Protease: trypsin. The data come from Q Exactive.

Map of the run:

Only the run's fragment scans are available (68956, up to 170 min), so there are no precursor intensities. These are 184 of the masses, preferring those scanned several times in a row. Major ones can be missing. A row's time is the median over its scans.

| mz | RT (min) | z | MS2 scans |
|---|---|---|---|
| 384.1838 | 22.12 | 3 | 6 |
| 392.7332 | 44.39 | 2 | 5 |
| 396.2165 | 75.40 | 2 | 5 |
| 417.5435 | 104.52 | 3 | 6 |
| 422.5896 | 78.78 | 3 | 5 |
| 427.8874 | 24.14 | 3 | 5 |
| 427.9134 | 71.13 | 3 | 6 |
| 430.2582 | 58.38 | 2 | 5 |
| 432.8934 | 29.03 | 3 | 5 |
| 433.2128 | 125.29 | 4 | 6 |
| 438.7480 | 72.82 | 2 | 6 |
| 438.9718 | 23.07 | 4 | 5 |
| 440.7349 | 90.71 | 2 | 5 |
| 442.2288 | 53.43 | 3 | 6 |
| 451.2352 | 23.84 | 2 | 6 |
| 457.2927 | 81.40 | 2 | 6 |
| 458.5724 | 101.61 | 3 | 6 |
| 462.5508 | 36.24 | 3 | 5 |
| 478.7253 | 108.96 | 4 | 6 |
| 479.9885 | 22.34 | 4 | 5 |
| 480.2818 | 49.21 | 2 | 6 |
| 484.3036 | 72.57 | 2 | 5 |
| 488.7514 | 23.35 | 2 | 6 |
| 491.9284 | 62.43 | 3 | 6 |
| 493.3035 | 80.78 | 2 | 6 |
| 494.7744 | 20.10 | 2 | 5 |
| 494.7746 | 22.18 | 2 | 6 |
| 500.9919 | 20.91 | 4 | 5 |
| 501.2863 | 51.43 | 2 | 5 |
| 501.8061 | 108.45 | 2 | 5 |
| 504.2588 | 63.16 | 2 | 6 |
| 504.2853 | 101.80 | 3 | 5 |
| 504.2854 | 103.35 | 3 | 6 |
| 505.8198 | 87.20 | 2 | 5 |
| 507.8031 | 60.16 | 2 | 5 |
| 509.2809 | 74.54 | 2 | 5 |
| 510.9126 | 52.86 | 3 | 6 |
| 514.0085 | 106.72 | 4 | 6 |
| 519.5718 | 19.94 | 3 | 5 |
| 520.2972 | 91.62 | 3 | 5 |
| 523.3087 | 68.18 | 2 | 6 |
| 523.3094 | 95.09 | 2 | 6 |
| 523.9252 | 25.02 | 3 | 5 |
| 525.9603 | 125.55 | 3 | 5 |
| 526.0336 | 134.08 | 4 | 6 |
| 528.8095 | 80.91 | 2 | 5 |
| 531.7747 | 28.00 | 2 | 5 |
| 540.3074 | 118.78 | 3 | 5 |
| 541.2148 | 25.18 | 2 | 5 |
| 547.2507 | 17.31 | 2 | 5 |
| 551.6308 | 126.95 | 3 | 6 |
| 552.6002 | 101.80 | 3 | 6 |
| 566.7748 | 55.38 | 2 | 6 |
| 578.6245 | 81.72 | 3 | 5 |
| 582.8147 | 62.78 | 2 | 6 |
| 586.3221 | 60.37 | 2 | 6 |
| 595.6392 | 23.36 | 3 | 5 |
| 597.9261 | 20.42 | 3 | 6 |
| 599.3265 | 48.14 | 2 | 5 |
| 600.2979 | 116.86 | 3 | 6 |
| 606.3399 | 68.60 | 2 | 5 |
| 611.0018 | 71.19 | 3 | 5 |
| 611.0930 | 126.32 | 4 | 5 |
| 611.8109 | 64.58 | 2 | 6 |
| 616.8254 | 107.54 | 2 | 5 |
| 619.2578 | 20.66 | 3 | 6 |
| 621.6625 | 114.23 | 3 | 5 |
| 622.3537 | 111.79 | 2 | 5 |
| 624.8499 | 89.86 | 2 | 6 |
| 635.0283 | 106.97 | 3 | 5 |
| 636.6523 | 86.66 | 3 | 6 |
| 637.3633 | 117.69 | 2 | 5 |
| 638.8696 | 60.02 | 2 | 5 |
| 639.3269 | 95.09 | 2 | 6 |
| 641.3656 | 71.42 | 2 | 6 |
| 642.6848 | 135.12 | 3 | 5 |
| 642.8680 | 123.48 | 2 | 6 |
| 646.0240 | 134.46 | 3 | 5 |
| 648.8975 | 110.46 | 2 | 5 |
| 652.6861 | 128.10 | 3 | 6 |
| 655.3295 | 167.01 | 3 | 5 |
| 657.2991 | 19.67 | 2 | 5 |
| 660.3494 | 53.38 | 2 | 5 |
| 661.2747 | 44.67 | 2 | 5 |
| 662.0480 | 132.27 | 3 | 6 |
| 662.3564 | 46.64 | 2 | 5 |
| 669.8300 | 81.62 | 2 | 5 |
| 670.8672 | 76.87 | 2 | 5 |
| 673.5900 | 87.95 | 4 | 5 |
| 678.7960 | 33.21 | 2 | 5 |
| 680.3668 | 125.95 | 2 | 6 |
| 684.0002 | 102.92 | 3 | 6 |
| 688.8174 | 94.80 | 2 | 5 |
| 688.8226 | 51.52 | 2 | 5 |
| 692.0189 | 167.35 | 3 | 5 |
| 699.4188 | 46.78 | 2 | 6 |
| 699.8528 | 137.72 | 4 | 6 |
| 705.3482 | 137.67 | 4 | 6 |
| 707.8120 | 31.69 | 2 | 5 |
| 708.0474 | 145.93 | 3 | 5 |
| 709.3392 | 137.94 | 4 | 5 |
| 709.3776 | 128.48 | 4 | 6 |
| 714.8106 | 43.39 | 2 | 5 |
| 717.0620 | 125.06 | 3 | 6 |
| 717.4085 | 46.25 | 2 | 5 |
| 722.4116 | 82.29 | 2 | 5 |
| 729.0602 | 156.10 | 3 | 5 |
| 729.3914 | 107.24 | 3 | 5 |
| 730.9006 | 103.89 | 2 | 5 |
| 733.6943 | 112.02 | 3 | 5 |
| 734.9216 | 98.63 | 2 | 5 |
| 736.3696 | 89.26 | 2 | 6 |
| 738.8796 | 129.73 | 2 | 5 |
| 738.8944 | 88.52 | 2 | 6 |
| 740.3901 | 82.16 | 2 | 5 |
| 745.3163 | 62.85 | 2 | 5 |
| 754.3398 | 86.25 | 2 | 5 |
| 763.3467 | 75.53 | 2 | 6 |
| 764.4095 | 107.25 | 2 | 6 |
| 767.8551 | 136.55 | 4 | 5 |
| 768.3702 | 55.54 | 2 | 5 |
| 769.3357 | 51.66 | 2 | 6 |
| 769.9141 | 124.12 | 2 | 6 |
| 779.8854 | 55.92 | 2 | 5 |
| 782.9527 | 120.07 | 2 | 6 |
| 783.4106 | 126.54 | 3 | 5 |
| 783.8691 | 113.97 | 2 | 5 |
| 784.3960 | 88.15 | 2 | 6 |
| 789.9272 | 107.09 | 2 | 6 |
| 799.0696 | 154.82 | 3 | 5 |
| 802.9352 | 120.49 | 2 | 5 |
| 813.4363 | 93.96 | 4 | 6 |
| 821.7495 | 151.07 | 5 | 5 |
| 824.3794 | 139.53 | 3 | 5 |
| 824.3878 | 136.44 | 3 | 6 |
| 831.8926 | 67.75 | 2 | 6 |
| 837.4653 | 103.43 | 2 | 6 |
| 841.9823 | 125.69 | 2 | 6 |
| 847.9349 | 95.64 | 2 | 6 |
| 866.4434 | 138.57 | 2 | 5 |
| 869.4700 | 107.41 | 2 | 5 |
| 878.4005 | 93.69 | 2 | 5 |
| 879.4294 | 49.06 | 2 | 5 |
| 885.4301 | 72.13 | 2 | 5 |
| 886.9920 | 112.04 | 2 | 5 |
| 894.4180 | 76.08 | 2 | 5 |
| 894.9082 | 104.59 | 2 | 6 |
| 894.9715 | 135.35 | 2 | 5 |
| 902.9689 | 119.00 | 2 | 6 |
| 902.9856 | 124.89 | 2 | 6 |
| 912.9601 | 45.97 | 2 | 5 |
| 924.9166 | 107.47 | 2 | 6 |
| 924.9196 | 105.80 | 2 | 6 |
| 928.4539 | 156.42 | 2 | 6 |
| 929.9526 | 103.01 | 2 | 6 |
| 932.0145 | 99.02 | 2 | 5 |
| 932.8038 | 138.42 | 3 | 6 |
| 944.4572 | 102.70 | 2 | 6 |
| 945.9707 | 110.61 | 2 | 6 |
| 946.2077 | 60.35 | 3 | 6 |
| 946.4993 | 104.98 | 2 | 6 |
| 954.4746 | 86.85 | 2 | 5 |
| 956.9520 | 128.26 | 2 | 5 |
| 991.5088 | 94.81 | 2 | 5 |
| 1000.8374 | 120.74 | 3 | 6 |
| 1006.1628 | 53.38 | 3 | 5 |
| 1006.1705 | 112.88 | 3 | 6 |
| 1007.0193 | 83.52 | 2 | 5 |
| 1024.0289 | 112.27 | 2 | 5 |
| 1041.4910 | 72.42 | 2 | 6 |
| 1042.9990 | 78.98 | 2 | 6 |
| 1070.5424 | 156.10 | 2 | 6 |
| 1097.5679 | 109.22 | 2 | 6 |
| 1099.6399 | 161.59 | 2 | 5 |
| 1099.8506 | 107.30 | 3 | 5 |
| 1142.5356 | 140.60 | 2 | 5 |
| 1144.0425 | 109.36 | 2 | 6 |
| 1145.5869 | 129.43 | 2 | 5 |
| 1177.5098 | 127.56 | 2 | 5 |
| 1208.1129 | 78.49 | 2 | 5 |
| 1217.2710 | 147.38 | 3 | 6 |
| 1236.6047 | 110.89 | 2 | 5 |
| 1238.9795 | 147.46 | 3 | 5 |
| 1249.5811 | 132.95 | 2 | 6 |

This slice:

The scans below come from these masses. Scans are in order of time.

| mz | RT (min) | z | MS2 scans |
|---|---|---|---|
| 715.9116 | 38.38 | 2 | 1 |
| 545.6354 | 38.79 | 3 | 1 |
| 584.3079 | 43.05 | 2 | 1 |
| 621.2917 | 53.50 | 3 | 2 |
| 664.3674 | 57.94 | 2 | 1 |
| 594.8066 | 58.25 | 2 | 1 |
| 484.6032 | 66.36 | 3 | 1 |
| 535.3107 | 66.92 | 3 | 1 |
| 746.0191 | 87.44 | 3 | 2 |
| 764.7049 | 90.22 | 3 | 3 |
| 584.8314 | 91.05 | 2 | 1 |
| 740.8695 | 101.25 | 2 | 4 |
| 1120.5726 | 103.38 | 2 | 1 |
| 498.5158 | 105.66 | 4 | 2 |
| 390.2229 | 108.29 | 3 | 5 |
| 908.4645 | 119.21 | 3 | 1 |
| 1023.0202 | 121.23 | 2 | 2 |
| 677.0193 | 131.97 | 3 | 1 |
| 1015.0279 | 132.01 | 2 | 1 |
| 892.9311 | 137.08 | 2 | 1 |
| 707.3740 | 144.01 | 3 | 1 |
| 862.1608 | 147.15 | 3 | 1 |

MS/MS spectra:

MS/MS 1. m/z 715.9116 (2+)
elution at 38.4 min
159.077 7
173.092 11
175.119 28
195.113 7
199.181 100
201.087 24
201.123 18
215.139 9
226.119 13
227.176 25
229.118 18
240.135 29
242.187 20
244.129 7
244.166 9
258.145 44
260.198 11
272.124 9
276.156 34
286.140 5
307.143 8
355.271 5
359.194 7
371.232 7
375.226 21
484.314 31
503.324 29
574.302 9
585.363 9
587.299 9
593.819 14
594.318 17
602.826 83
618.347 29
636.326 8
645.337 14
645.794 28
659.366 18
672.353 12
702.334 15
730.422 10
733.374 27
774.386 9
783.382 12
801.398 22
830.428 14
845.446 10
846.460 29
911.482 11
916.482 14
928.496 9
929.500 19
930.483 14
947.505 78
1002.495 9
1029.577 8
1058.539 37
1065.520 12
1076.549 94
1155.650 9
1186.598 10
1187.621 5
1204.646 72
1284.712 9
Proposed sequence: LIKETLDDKVEK, 0.99
Assigned peaks: 276.156 [y2 +EK] | 375.226 [y3 +V] | 503.324 [y4 +K] | 618.347 [y5 +D] | 733.374 [y6 +D] | 846.460 [y7 +L] | 947.505 [y8 +T] | 1076.549 [y9 +E] | 1204.646 [y10 +K] | 602.826 [y10++] | 659.366 [y11++ +I] | 227.176 [b2 +LI] | 355.271 [b3 +K] | 484.314 [b4 +E] | 585.363 [b5 +T] | 928.496 [b8 +LDD] | 1284.712 [b11 +KVE] | 258.145 [y2-H2O] | 929.500 [y8-H2O] | 930.483 [y8-NH3] | 1058.539 [y9-H2O] | 1187.621 [y10-NH3] | 593.819 [y10-H2O++] | 594.318 [y10-NH3++] | 911.482 [b8-NH3] | 199.181 [a2] | 201.123 [LD-CO internal] | 215.139 [TL internal] | 229.118 [LD internal] | 242.187 [IK internal] | 244.129 [DK internal] | 359.194 [KET internal] | 371.232 [IKE internal]

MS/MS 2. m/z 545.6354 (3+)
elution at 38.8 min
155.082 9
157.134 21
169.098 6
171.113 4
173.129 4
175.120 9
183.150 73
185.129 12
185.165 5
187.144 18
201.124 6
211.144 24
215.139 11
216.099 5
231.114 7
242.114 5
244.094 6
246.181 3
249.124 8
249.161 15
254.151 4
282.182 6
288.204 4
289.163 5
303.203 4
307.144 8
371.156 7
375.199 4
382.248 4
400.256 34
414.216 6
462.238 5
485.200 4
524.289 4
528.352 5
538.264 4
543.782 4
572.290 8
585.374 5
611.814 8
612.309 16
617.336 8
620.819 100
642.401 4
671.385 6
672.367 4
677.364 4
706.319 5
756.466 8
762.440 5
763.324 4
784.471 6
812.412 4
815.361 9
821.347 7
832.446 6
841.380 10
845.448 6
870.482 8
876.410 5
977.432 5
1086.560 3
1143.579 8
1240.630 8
Proposed sequence: LAPLPGSENNNKPGVK, 0.99
Assigned peaks: 246.181 [y2 +VK] | 303.203 [y3 +G] | 400.256 [y4 +P] | 528.352 [y5 +K] | 642.401 [y6 +N] | 870.482 [y8 +NN] | 1086.560 [y10 +SE] | 543.782 [y10++] | 1143.579 [y11 +G] | 572.290 [y11++] | 1240.630 [y12 +P] | 620.819 [y12++] | 677.364 [y13++ +L] | 185.129 [b2 +LA] | 282.182 [b3 +P] | 382.248 [y4-H2O] | 611.814 [y12-H2O++] | 612.309 [y12-NH3++] | 157.134 [a2] | 155.082 [PG internal] | 169.098 [AP internal] | 183.150 [PL-CO internal] | 211.144 [PL internal] | 216.099 [EN-CO internal] | 242.114 [PGS internal] | 244.094 [EN internal] | 254.151 [PGV internal] | 371.156 [PGSE internal] | 485.200 [PGSEN internal]

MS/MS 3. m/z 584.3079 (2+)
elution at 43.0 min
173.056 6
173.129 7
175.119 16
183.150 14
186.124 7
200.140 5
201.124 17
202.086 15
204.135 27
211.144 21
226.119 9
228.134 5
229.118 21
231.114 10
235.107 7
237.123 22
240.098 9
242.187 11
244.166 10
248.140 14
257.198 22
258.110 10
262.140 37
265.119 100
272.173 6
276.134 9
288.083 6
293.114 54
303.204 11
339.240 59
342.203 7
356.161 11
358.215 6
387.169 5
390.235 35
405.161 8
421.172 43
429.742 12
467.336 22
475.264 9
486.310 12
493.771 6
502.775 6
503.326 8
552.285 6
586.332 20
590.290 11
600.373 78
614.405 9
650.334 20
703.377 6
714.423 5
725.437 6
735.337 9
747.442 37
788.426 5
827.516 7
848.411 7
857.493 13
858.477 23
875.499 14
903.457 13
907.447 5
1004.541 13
Proposed sequence: YEQFPLKKD, 0.99
Assigned peaks: 262.140 [y2 +KD] | 390.235 [y3 +K] | 600.373 [y5 +PL] | 747.442 [y6 +F] | 875.499 [y7 +Q] | 1004.541 [y8 +E] | 502.775 [y8++] | 293.114 [b2 +YE] | 421.172 [b3 +Q] | 857.493 [y7-H2O] | 858.477 [y7-NH3] | 429.742 [y7-NH3++] | 493.771 [y8-H2O++] | 265.119 [a2] | 183.150 [PL-CO internal] | 211.144 [PL internal] | 240.098 [EQ-H2O internal] | 242.187 [LK internal] | 248.140 [QF-CO internal] | 257.198 [KK internal] | 258.110 [EQ internal] | 276.134 [QF internal] | 339.240 [PLK internal] | 358.215 [FPL internal] | 467.336 [PLKK internal] | 486.310 [FPLK internal]

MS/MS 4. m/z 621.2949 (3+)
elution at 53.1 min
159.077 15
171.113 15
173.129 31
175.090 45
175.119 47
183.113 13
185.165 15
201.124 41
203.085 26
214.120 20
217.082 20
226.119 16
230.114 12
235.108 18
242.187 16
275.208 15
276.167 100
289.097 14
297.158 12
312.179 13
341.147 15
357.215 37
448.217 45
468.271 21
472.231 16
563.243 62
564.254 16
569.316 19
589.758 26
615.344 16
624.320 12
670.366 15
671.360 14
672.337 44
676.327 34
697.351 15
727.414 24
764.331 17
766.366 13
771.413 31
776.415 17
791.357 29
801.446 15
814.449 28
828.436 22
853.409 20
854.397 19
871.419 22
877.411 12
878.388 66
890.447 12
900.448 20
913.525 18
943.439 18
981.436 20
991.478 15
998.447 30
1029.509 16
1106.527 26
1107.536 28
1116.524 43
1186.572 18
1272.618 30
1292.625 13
Proposed sequence: KVEPENSSLSDLDGDTR, 0.90
Assigned peaks: 175.119 [y1 +R] | 276.167 [y2 +T] | 448.217 [y4 +GD] | 563.243 [y5 +D] | 676.327 [y6 +L] | 791.357 [y7 +D] | 878.388 [y8 +S] | 991.478 [y9 +L] | 357.215 [b3 +KVE] | 697.351 [b6 +PEN] | 871.419 [b8 +SS] | 1186.572 [b11 +LSD] | 853.409 [b8-H2O] | 854.397 [b8-NH3] | 341.147 [PEN internal]

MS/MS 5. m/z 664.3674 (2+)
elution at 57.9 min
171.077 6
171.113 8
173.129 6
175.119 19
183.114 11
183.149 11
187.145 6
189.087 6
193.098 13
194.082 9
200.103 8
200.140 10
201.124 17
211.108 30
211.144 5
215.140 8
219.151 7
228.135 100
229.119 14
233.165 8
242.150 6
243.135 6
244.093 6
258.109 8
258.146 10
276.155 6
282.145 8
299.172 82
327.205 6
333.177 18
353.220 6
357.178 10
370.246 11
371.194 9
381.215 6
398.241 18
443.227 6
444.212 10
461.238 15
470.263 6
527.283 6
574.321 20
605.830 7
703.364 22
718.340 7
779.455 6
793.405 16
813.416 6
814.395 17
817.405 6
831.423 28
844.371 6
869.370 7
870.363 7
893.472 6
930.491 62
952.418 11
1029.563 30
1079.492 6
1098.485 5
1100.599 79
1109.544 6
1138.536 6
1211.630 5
Proposed sequence: VQAVVNE[Methyl]LQGEK, 0.60 or anything else, 0.40
Assigned peaks: 276.155 [y2 +EK] | 333.177 [y3 +G] | 461.238 [y4 +Q] | 574.321 [y5 +L] | 831.423 [y7 +NE[Methyl]] | 930.491 [y8 +V] | 1029.563 [y9 +V] | 1100.599 [y10 +A] | 228.135 [b2 +VQ] | 299.172 [b3 +A] | 398.241 [b4 +V] | 258.146 [y2-H2O] | 443.227 [y4-H2O] | 444.212 [y4-NH3] | 813.416 [y7-H2O] | 814.395 [y7-NH3] | 1211.630 [y11-NH3] | 605.830 [y11-H2O++] | 211.108 [b2-NH3] | 282.145 [b3-NH3] | 381.215 [b4-NH3] | 200.140 [a2] | 370.246 [a4] | 171.113 [AV internal] | 200.103 [QA internal] | 242.150 [LQ internal] | 258.109 [NE[Methyl] internal] | 357.178 [VNE[Methyl] internal] | 371.194 [NE[Methyl]L internal] | 470.263 [VNE[Methyl]L internal]

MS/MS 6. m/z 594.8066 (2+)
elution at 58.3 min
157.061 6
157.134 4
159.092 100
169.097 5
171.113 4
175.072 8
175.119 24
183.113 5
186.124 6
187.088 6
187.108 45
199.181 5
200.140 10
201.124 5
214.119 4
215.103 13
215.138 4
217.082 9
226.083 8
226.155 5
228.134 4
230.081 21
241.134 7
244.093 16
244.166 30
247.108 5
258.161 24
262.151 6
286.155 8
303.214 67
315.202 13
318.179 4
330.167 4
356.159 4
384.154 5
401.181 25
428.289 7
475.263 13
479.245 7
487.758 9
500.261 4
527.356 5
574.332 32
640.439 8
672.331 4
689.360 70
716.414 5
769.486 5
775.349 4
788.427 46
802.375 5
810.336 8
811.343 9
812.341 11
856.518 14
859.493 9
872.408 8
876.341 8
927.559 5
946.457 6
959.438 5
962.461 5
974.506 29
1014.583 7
Proposed sequence: DVWVDVGDKR, 0.99
Assigned peaks: 175.119 [y1 +R] | 303.214 [y2 +K] | 475.263 [y4 +GD] | 574.332 [y5 +V] | 689.360 [y6 +D] | 788.427 [y7 +V] | 974.506 [y8 +W] | 487.758 [y8++] | 215.103 [b2 +DV] | 401.181 [b3 +W] | 672.331 [y6-NH3] | 479.245 [y8-NH3++] | 187.108 [a2] | 258.161 [VW-CO internal] | 286.155 [VW internal] | 159.092 [immonium W]

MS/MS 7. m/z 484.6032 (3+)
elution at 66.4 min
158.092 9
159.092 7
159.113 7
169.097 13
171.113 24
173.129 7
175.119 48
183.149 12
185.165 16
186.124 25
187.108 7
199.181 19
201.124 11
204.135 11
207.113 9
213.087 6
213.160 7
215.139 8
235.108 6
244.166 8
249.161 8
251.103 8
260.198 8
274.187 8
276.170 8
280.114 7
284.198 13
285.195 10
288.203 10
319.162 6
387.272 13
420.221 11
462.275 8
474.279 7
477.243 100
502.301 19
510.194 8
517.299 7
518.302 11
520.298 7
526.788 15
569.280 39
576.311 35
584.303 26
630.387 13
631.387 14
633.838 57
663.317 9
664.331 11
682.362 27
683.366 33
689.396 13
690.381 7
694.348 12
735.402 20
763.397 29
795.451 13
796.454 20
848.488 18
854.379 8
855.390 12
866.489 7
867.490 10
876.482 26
Proposed sequence: GKIDEVVLVGGSTR, carrying a sodium ion in place of a proton (+21.982 Da) at an undetermined site, 0.85 or anything else, 0.15
Assigned peaks: 175.119 [y1 +R] | 276.170 [y2 +T] | 420.221 [y4 +GS] | 477.243 [y5 +G] | 576.311 [y6 +V] | 689.396 [y7 +L] | 633.838 [y12++] | 186.124 [b2 +GK] | 664.331 [b6] | 763.397 [b7 +V] | 876.482 [b8 +L] | 158.092 [y1-NH3] | 169.097 [b2-NH3] | 735.402 [a7] | 848.488 [a8]

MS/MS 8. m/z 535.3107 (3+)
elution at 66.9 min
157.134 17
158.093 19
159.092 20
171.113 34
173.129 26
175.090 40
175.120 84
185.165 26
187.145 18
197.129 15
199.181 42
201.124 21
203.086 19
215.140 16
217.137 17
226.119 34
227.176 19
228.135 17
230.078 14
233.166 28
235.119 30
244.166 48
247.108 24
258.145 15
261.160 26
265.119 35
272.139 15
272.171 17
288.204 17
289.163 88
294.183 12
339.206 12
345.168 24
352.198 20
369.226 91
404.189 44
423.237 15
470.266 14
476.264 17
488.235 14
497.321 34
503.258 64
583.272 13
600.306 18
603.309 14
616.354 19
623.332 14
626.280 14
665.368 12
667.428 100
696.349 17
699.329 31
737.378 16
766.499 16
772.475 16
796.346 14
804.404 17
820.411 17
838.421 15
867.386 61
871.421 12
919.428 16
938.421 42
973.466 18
Proposed sequence: HPQLFNTVGIKPPR, 0.99
Assigned peaks: 175.120 [y1 +R] | 272.171 [y2 +P] | 369.226 [y3 +P] | 497.321 [y4 +K] | 667.428 [y6 +GI] | 766.499 [y7 +V] | 235.119 [b2 +HP] | 476.264 [b4 +QL] | 623.332 [b5 +F] | 737.378 [b6 +N] | 838.421 [b7 +T] | 158.093 [y1-NH3] | 352.198 [y3-NH3] | 345.168 [b3-H2O] | 820.411 [b7-H2O] | 258.145 [TVG internal] | 339.206 [PQL internal]

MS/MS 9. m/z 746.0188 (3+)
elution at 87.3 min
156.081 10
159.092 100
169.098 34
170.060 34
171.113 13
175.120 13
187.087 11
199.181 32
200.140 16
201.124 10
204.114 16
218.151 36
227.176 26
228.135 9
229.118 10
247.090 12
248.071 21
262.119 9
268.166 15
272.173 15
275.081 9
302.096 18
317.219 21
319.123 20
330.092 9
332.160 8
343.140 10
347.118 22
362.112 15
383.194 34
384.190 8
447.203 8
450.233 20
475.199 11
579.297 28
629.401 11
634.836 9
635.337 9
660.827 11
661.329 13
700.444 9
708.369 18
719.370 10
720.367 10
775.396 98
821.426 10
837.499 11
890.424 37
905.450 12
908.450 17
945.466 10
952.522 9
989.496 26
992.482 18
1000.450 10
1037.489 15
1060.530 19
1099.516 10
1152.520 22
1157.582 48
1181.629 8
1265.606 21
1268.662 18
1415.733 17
Proposed sequence: WC[Carbamidomethyl]SC[Carbamidomethyl]NIFSTQDHAAAAVVAK, 0.99
Assigned peaks: 218.151 [y2 +AK] | 317.219 [y3 +V] | 629.401 [y7] | 700.444 [y8 +A] | 837.499 [y9 +H] | 952.522 [y10 +D] | 1181.629 [y12 +TQ] | 1268.662 [y13 +S] | 634.836 [y13++] | 1415.733 [y14 +F] | 708.369 [y14++] | 945.466 [y18++] | 347.118 [b2 +WC[Carbamidomethyl]] | 200.140 [y2-H2O] | 201.124 [y2-NH3] | 319.123 [a2] | 362.112 [SC[Carbamidomethyl]N internal] | 475.199 [SC[Carbamidomethyl]NI internal] | 159.092 [immonium W] | 635.337 [y13++ isotope]

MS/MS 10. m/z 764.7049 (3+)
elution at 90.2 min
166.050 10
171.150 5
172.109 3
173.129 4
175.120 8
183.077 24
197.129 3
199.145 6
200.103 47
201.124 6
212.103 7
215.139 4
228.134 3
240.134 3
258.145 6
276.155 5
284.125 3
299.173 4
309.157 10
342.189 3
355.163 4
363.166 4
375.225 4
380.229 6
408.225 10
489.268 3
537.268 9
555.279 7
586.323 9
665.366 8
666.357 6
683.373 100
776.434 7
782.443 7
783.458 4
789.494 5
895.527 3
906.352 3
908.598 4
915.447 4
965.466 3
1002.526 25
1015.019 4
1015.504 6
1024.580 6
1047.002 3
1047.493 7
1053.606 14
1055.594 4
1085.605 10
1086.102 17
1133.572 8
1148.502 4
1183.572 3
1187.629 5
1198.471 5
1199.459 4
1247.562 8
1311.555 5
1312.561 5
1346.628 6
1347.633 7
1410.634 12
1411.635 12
Proposed sequence: AQYSM[Oxidation]ELD[Methyl]HYELVPPNVEK, 0.45 or AQYSM[Oxidation]E[Methyl]LDHYELVPPNVEK, 0.40 or anything else, 0.15
Same sequence; the site is what is uncertain.
Assigned peaks for the leading candidate: 276.155 [y2 +EK] | 375.225 [y3 +V] | 489.268 [y4 +N] | 586.323 [y5 +P] | 683.373 [y6 +P] | 342.189 [y6++] | 782.443 [y7 +V] | 895.527 [y8 +L] | 1024.580 [y9 +E] | 1187.629 [y10 +Y] | 965.466 [y16++] | 1047.002 [y17++ +Y] | 200.103 [b2 +AQ] | 363.166 [b3 +Y] | 258.145 [y2-H2O] | 665.366 [y6-H2O] | 183.077 [b2-NH3] | 172.109 [a2] | 197.129 [VP internal] | 212.103 [PN internal] | 309.157 [PPN internal] | 408.225 [VPPN internal] | 537.268 [PPNVE internal]

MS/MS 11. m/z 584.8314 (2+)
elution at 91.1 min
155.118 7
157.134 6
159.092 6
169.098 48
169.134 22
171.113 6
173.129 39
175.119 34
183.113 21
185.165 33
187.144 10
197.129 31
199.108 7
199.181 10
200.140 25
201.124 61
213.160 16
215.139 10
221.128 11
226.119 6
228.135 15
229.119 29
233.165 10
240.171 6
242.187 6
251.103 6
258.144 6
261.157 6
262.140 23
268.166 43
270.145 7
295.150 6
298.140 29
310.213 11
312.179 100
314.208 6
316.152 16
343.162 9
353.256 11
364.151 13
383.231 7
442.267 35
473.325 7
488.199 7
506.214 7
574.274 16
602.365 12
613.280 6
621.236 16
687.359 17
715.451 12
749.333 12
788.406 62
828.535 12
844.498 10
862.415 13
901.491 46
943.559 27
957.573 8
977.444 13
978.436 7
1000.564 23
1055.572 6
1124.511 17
Proposed sequence: APVITIFDHR, 0.99
Assigned peaks: 175.119 [y1 +R] | 312.179 [y2 +H] | 574.274 [y4 +FD] | 687.359 [y5 +I] | 788.406 [y6 +T] | 901.491 [y7 +I] | 1000.564 [y8 +V] | 169.098 [b2 +AP] | 268.166 [b3 +V] | 295.150 [y2-NH3] | 240.171 [a3] | 310.213 [PVI internal] | 314.208 [VIT internal]

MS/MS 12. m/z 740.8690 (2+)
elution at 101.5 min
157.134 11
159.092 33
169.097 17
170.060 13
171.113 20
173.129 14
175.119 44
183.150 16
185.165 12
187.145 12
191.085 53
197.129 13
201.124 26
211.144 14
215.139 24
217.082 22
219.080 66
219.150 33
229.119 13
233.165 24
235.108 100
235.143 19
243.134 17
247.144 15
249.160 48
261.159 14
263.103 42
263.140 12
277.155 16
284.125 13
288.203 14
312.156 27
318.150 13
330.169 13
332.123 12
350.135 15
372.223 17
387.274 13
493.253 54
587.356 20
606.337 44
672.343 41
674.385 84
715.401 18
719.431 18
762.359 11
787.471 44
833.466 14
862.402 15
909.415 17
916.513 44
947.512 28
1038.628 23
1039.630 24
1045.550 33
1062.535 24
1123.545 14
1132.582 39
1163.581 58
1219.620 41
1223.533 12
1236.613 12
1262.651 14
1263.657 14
Proposed sequence: EFASEEISAEVLR selected as M+1, 0.90
Assigned peaks: 175.119 [y1 +R] | 288.203 [y2 +L] | 387.274 [y3 +V] | 587.356 [y5 +AE] | 674.385 [y6 +S] | 787.471 [y7 +I] | 916.513 [y8 +E] | 1045.550 [y9 +E] | 1132.582 [y10 +S] | 312.156 [EIS-H2O internal] | 330.169 [EIS internal]

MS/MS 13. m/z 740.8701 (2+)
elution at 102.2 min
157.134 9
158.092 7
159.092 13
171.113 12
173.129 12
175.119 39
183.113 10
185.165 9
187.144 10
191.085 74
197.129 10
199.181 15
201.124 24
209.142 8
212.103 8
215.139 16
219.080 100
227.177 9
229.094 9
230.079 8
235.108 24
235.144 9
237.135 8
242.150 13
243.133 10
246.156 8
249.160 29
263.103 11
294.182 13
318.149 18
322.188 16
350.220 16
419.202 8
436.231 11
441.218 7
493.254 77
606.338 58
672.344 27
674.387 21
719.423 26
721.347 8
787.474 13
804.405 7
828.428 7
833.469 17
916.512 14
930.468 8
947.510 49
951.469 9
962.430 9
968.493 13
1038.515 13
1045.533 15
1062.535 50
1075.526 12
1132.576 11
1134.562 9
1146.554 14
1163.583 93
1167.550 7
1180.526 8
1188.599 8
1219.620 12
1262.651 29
Proposed sequence: EFASEEISAEVLR selected as M+1, 0.75 or anything else, 0.25
Assigned peaks: 175.119 [y1 +R] | 674.387 [y6] | 787.474 [y7 +I] | 916.512 [y8 +E] | 1045.533 [y9 +E] | 1132.576 [y10 +S] | 158.092 [y1-NH3]

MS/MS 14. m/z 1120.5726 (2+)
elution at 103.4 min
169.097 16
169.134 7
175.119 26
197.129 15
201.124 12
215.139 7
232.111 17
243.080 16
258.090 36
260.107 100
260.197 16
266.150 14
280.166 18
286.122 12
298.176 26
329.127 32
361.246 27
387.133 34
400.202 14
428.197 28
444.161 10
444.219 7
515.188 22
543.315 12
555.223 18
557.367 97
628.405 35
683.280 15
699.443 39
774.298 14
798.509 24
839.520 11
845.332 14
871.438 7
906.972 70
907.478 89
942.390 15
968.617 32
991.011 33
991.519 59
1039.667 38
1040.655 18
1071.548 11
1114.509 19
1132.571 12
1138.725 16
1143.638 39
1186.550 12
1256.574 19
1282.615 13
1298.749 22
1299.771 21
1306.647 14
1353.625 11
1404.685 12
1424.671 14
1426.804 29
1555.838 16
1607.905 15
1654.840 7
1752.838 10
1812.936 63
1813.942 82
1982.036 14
Proposed sequence: VC[Carbamidomethyl]PAPC[Carbamidomethyl]EGAC[Carbamidomethyl]VAGLVAAPVTIK, 0.99
Assigned peaks: 260.197 [y2 +IK] | 361.246 [y3 +T] | 557.367 [y5 +PV] | 628.405 [y6 +A] | 699.443 [y7 +A] | 798.509 [y8 +V] | 968.617 [y10 +GL] | 1138.725 [y12 +VA] | 1298.749 [y13 +C[Carbamidomethyl]] | 1426.804 [y15 +GA] | 1555.838 [y16 +E] | 1812.936 [y18 +PC[Carbamidomethyl]] | 906.972 [y18++] | 991.011 [y20++ +PA] | 260.107 [b2 +VC[Carbamidomethyl]] | 428.197 [b4 +PA] | 942.390 [b9] | 232.111 [a2] | 400.202 [a4] | 169.097 [PA internal] | 169.134 [PV-CO internal] | 197.129 [PV internal] | 201.124 [VT internal] | 215.139 [TI internal] | 258.090 [C[Carbamidomethyl]P internal] | 266.150 [PAP internal] | 280.166 [PVT-H2O internal] | 298.176 [PVT internal] | 329.127 [C[Carbamidomethyl]PA internal] | 387.133 [PC[Carbamidomethyl]E internal] | 555.223 [PAPC[Carbamidomethyl]E internal] | 907.478 [y18++ isotope] | 991.519 [y20++ isotope] | 1813.942 [y18 isotope]

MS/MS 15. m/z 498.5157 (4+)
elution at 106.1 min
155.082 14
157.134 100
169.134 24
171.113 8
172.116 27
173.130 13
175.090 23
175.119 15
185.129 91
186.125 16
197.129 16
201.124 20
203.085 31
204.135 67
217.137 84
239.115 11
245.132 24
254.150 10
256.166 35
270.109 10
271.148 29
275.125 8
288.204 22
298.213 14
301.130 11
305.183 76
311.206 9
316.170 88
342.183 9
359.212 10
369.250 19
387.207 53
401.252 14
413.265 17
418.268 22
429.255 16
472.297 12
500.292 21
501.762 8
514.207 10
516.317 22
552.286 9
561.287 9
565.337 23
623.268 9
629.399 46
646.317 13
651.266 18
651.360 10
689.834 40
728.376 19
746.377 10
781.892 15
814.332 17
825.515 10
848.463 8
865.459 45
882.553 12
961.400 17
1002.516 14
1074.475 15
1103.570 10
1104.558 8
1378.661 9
Proposed sequence: LAMIAISGMTHHYFLTGK, 0.99
Assigned peaks: 204.135 [y2 +GK] | 305.183 [y3 +T] | 418.268 [y4 +L] | 565.337 [y5 +F] | 865.459 [y7 +HY] | 1002.516 [y8 +H] | 501.762 [y8++] | 1103.570 [y9 +T] | 552.286 [y9++] | 646.317 [y11++ +GM] | 1378.661 [y12 +S] | 689.834 [y12++] | 746.377 [y13++ +I] | 781.892 [y14++ +A] | 185.129 [b2 +LA] | 316.170 [b3 +M] | 429.255 [b4 +I] | 500.292 [b5 +A] | 186.125 [y2-H2O] | 201.124 [y4-NH3++] | 157.134 [a2] | 472.297 [a5] | 175.090 [AM-CO internal] | 203.085 [AM internal] | 217.137 [MI-CO internal] | 239.115 [TH internal] | 245.132 [MI internal] | 275.125 [HH internal] | 298.213 [IAI internal] | 301.130 [HY internal] | 387.207 [AMIA internal] | 561.287 [HYFL internal]

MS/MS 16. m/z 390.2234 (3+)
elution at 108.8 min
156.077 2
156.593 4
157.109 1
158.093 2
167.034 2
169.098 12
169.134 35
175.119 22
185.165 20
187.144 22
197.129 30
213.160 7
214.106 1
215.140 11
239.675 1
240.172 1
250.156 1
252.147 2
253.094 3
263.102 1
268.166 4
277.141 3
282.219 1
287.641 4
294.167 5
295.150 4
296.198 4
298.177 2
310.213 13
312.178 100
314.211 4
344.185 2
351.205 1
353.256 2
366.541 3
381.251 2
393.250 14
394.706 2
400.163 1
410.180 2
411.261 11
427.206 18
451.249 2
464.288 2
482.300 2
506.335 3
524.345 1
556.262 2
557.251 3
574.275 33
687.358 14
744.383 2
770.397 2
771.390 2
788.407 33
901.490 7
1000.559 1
Same neutral mass as scan 11, at another charge, but 18 min later. Recurring here: scan 11's b3, y1, y2, y4, y5, y6, y7 and y8.
Proposed sequence: APVITIFDHR, 0.99
Assigned peaks: 175.119 [y1 +R] | 312.178 [y2 +H] | 156.593 [y2++] | 427.206 [y3 +D] | 214.106 [y3++] | 574.275 [y4 +F] | 287.641 [y4++] | 687.358 [y5 +I] | 344.185 [y5++] | 788.407 [y6 +T] | 394.706 [y6++] | 901.490 [y7 +I] | 451.249 [y7++] | 1000.559 [y8 +V] | 366.541 [y9+++ +P] | 169.098 [b2 +AP] | 268.166 [b3 +V] | 381.251 [b4 +I] | 482.300 [b5 +T] | 157.109 [y1-H2O] | 158.093 [y1-NH3] | 294.167 [y2-H2O] | 295.150 [y2-NH3] | 410.180 [y3-NH3] | 556.262 [y4-H2O] | 557.251 [y4-NH3] | 770.397 [y6-H2O] | 250.156 [b3-H2O] | 464.288 [b5-H2O] | 240.172 [a3] | 353.256 [a4] | 169.134 [PV-CO internal] | 185.165 [VI-CO internal] | 187.144 [IT-CO internal] | 197.129 [PV internal] | 213.160 [VI internal] | 215.140 [IT internal] | 253.094 [DH internal] | 263.102 [FD internal] | 310.213 [PVI internal] | 400.163 [FDH internal] | 411.261 [PVIT internal] | 524.345 [PVITI internal]

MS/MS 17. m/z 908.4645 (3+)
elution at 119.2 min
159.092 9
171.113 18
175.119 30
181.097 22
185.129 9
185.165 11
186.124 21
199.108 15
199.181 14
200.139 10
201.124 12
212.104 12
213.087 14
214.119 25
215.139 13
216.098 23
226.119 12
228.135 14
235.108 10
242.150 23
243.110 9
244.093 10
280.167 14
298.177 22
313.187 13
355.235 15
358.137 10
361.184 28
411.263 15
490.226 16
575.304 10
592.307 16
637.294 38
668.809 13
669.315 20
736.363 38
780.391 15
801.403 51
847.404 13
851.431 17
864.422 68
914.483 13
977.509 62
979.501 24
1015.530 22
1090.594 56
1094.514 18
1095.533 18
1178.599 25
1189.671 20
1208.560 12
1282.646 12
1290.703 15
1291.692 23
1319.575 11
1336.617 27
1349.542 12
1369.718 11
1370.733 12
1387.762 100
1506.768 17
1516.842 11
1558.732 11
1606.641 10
Proposed sequence: KSQTFSTAQDNQPTVLIQVFEGER, 0.99
Assigned peaks: 175.119 [y1 +R] | 361.184 [y3 +GE] | 181.097 [y3++] | 490.226 [y4 +E] | 637.294 [y5 +F] | 736.363 [y6 +V] | 864.422 [y7 +Q] | 977.509 [y8 +I] | 1090.594 [y9 +L] | 1189.671 [y10 +V] | 1290.703 [y11 +T] | 1387.762 [y12 +P] | 592.307 [b5] | 780.391 [b7 +ST] | 851.431 [b8 +A] | 979.501 [b9 +Q] | 1094.514 [b10 +D] | 1208.560 [b11 +N] | 1336.617 [b12 +Q] | 668.809 [b12++] | 847.404 [y7-NH3] | 1370.733 [y12-NH3] | 199.108 [b2-NH3] | 214.119 [b4-H2O++] | 1319.575 [b12-NH3] | 200.139 [QV-CO internal] | 201.124 [TV internal] | 216.098 [SQ internal] | 226.119 [QP internal] | 228.135 [QV internal] | 235.108 [FS internal] | 242.150 [IQ internal] | 243.110 [NQ internal] | 244.093 [QD internal] | 280.167 [PTV-H2O internal] | 298.177 [PTV internal] | 355.235 [LIQ internal] | 358.137 [QDN internal] | 411.263 [PTVL internal] | 669.315 [b12++ isotope]

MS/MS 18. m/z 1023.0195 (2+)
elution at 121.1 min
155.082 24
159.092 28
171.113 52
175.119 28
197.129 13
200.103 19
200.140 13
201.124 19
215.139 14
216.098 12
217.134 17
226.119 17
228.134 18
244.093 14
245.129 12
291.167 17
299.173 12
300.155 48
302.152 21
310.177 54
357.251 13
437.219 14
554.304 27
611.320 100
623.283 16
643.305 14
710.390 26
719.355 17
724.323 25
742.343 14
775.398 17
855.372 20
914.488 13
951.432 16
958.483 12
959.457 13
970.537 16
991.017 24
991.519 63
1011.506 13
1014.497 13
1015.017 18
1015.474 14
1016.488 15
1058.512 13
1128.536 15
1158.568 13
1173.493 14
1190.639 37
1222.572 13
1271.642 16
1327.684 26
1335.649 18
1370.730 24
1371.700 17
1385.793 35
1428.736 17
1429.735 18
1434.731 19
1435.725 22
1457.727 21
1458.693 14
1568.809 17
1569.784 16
Proposed sequence: GLEIGM[Oxidation]THGYFLVGPFYK, 0.99
Assigned peaks: 310.177 [y2 +YK] | 554.304 [y4 +PF] | 611.320 [y5 +G] | 710.390 [y6 +V] | 970.537 [y8 +FL] | 1190.639 [y10 +GY] | 1327.684 [y11 +H] | 1428.736 [y12 +T] | 171.113 [b2 +GL] | 300.155 [b3 +E] | 1222.572 [b11] | 1335.649 [b12 +L] | 1434.731 [b13 +V] | 1158.568 [b11-CH4SO] | 1271.642 [b12-CH4SO] | 991.017 [precursor-CH4SO++] | 1014.497 [precursor-NH3++] | 302.152 [GPF internal] | 1429.735 [y12 isotope] | 1435.725 [b13 isotope]

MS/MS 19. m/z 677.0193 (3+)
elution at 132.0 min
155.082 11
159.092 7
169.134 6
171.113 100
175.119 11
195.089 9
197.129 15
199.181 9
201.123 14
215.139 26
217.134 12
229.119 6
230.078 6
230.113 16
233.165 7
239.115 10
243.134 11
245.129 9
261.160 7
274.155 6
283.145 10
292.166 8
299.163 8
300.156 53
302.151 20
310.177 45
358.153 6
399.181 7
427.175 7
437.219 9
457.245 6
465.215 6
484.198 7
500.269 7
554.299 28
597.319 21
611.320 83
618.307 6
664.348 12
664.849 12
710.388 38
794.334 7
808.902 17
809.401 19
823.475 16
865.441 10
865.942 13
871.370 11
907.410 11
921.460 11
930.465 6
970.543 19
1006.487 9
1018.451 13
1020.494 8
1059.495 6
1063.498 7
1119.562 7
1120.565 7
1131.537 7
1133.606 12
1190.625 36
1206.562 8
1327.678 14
Relative to scan 18, the neutral mass is about 15.99 Da lighter. Shared peaks include scan 18's b3, y2, y4, y5, y6, y8, y10 and y11. Moved by the same mass: scan 18's b11 to 1206.562.
Proposed sequence: GLEIGMTHGYFLVGPFYK, 0.99
Assigned peaks: 310.177 [y2 +YK] | 457.245 [y3 +F] | 554.299 [y4 +P] | 611.320 [y5 +G] | 710.388 [y6 +V] | 823.475 [y7 +L] | 970.543 [y8 +F] | 1133.606 [y9 +Y] | 1190.625 [y10 +G] | 1327.678 [y11 +H] | 664.348 [y11++] | 808.902 [y14++ +GMT] | 865.441 [y15++ +I] | 171.113 [b2 +GL] | 300.156 [b3 +E] | 1059.495 [b10] | 1206.562 [b11 +F] | 292.166 [y2-H2O] | 921.460 [y16-NH3++] | 155.082 [GP internal] | 195.089 [HG internal] | 215.139 [LE-CO internal] | 217.134 [PF-CO internal] | 233.165 [FL-CO internal] | 239.115 [TH internal] | 243.134 [LE internal] | 245.129 [PF internal] | 261.160 [FL internal] | 302.151 [GPF internal] | 358.153 [HGY internal] | 427.175 [GMTH internal] | 465.215 [GPFY internal] | 664.849 [y11++ isotope] | 809.401 [y14++ isotope] | 865.942 [y15++ isotope]

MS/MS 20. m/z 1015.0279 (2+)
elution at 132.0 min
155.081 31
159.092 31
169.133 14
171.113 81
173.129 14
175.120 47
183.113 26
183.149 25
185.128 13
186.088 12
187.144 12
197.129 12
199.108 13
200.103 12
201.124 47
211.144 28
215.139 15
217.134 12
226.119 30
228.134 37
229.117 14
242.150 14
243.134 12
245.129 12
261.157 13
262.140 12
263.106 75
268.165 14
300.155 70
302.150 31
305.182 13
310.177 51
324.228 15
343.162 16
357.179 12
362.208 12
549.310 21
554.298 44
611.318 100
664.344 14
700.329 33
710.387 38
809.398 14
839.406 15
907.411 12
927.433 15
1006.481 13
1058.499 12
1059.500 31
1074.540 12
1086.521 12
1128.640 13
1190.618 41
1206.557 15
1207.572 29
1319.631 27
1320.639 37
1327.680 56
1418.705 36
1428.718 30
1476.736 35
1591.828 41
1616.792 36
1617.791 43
Same neutral mass as scan 19, at another charge and at about the same time. Recurring here: that scan's b11, y2, y4, y5, y6, y10, y11 and y11++.
Proposed sequence: GLEIGMTHGYFLVGPFYK, 0.99
Assigned peaks: 310.177 [y2 +YK] | 554.298 [y4 +PF] | 611.318 [y5 +G] | 710.387 [y6 +V] | 1190.618 [y10] | 1327.680 [y11 +H] | 664.344 [y11++] | 1428.718 [y12 +T] | 1616.792 [y14 +GM] | 171.113 [b2 +GL] | 300.155 [b3 +E] | 839.406 [b8] | 1059.500 [b10 +GY] | 1206.557 [b11 +F] | 1319.631 [b12 +L] | 1418.705 [b13 +V] | 302.150 [IGM internal] | 1320.639 [b12 isotope] | 1617.791 [y14 isotope]

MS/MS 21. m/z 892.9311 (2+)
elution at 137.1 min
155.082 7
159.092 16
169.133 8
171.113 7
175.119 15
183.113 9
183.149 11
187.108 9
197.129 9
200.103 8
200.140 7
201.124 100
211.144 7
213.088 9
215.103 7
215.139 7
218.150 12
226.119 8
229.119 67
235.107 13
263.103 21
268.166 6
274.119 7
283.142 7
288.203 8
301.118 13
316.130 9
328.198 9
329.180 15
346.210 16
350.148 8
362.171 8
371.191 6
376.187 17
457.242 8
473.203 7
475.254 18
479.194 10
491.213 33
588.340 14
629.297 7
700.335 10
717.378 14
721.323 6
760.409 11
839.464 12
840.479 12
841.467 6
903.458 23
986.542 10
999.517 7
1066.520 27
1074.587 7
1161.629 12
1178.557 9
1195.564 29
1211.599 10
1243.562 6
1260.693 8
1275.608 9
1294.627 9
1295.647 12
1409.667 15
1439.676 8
Proposed sequence: DLFDVEYWELEQAK, 0.99
Assigned peaks: 218.150 [y2 +AK] | 346.210 [y3 +Q] | 475.254 [y4 +E] | 588.340 [y5 +L] | 717.378 [y6 +E] | 903.458 [y7 +W] | 1066.520 [y8 +Y] | 1195.564 [y9 +E] | 1294.627 [y10 +V] | 1409.667 [y11 +D] | 229.119 [b2 +DL] | 376.187 [b3 +F] | 491.213 [b4 +D] | 200.140 [y2-H2O] | 328.198 [y3-H2O] | 329.180 [y3-NH3] | 457.242 [y4-H2O] | 473.203 [b4-H2O] | 201.124 [a2] | 187.108 [DV-CO internal] | 200.103 [QA internal] | 215.103 [DV internal] | 235.107 [FD-CO internal] | 263.103 [FD internal] | 316.130 [WE internal] | 350.148 [YW internal] | 362.171 [FDV internal] | 371.191 [LEQ internal] | 479.194 [EYW internal] | 159.092 [immonium W]

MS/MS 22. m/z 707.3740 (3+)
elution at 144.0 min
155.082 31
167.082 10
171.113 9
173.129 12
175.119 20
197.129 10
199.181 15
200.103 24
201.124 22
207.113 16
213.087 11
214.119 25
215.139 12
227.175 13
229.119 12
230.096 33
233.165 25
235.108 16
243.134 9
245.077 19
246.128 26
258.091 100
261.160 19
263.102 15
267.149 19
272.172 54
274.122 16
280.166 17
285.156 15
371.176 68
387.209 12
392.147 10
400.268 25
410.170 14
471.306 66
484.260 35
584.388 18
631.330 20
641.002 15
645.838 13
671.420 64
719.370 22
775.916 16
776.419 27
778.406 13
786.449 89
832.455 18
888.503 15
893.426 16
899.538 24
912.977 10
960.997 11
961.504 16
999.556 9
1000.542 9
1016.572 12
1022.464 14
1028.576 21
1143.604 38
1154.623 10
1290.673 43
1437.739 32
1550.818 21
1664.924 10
Proposed sequence: GAAPC[Carbamidomethyl]ILFFDEIDSIAKPR, 0.99
Assigned peaks: 175.119 [y1 +R] | 272.172 [y2 +P] | 400.268 [y3 +K] | 471.306 [y4 +A] | 584.388 [y5 +I] | 671.420 [y6 +S] | 786.449 [y7 +D] | 899.538 [y8 +I] | 1028.576 [y9 +E] | 1143.604 [y10 +D] | 1290.673 [y11 +F] | 645.838 [y11++] | 1437.739 [y12 +F] | 719.370 [y12++] | 1550.818 [y13 +L] | 775.916 [y13++] | 832.455 [y14++ +I] | 960.997 [y16++ +PC[Carbamidomethyl]] | 641.002 [y16+++] | 200.103 [b3 +GAA] | 173.129 [SI-CO internal] | 199.181 [IL-CO internal] | 201.124 [SI internal] | 215.139 [EI-CO internal] | 227.175 [IL internal] | 229.119 [ID internal] | 230.096 [PC[Carbamidomethyl]-CO internal] | 233.165 [LF-CO internal] | 235.108 [FD-CO internal] | 243.134 [EI internal] | 245.077 [DE internal] | 246.128 [C[Carbamidomethyl]I-CO internal] | 258.091 [PC[Carbamidomethyl] internal] | 261.160 [LF internal] | 263.102 [FD internal] | 274.122 [C[Carbamidomethyl]I internal] | 371.176 [PC[Carbamidomethyl]I internal] | 387.209 [C[Carbamidomethyl]IL internal] | 392.147 [FDE internal] | 410.170 [FFD internal] | 484.260 [PC[Carbamidomethyl]IL internal] | 631.330 [PC[Carbamidomethyl]ILF internal] | 776.419 [y13++ isotope] | 961.504 [y16++ isotope]

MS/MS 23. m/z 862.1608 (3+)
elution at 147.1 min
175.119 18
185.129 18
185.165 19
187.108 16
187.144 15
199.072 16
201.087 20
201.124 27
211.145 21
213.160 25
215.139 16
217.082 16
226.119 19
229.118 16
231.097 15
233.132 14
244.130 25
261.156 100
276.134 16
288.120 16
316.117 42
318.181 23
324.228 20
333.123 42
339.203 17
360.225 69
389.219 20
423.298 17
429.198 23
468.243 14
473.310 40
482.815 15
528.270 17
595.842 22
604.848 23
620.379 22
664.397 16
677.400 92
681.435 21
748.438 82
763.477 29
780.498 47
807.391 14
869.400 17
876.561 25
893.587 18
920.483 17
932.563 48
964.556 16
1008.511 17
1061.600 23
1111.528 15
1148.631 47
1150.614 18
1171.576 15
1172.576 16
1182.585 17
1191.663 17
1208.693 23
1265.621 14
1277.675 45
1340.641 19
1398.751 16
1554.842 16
Proposed sequence: unidentified

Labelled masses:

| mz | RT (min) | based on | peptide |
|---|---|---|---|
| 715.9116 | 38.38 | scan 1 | LIKETLDDKVEK |
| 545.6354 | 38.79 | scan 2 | LAPLPGSENNNKPGVK |
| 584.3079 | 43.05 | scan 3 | YEQFPLKKD |
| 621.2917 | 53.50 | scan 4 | KVEPENSSLSDLDGDTR |
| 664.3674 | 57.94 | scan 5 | VQAVVNE[Methyl]LQGEK (uncertain) |
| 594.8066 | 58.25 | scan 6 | DVWVDVGDKR |
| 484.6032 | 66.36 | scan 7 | GKIDEVVLVGGSTR, carrying a sodium ion in place of a proton (+21.982 Da) at an undetermined site |
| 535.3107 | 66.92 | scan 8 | HPQLFNTVGIKPPR |
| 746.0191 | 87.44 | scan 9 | WC[Carbamidomethyl]SC[Carbamidomethyl]NIFSTQDHAAAAVVAK |
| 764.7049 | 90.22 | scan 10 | AQYSM[Oxidation]ELD[Methyl]HYELVPPNVEK (only a guess) |
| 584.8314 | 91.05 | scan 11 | APVITIFDHR |
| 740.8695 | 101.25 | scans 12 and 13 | EFASEEISAEVLR selected as M+1 |
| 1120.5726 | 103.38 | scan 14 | VC[Carbamidomethyl]PAPC[Carbamidomethyl]EGAC[Carbamidomethyl]VAGLVAAPVTIK |
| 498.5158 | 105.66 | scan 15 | LAMIAISGMTHHYFLTGK |
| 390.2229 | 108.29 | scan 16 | APVITIFDHR |
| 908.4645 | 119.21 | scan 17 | KSQTFSTAQDNQPTVLIQVFEGER |
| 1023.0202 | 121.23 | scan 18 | GLEIGM[Oxidation]THGYFLVGPFYK |
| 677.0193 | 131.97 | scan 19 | GLEIGMTHGYFLVGPFYK |
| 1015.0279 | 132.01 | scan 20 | GLEIGMTHGYFLVGPFYK |
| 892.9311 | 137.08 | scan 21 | DLFDVEYWELEQAK |
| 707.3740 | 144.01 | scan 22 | GAAPC[Carbamidomethyl]ILFFDEIDSIAKPR |
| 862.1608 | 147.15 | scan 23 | not assigned |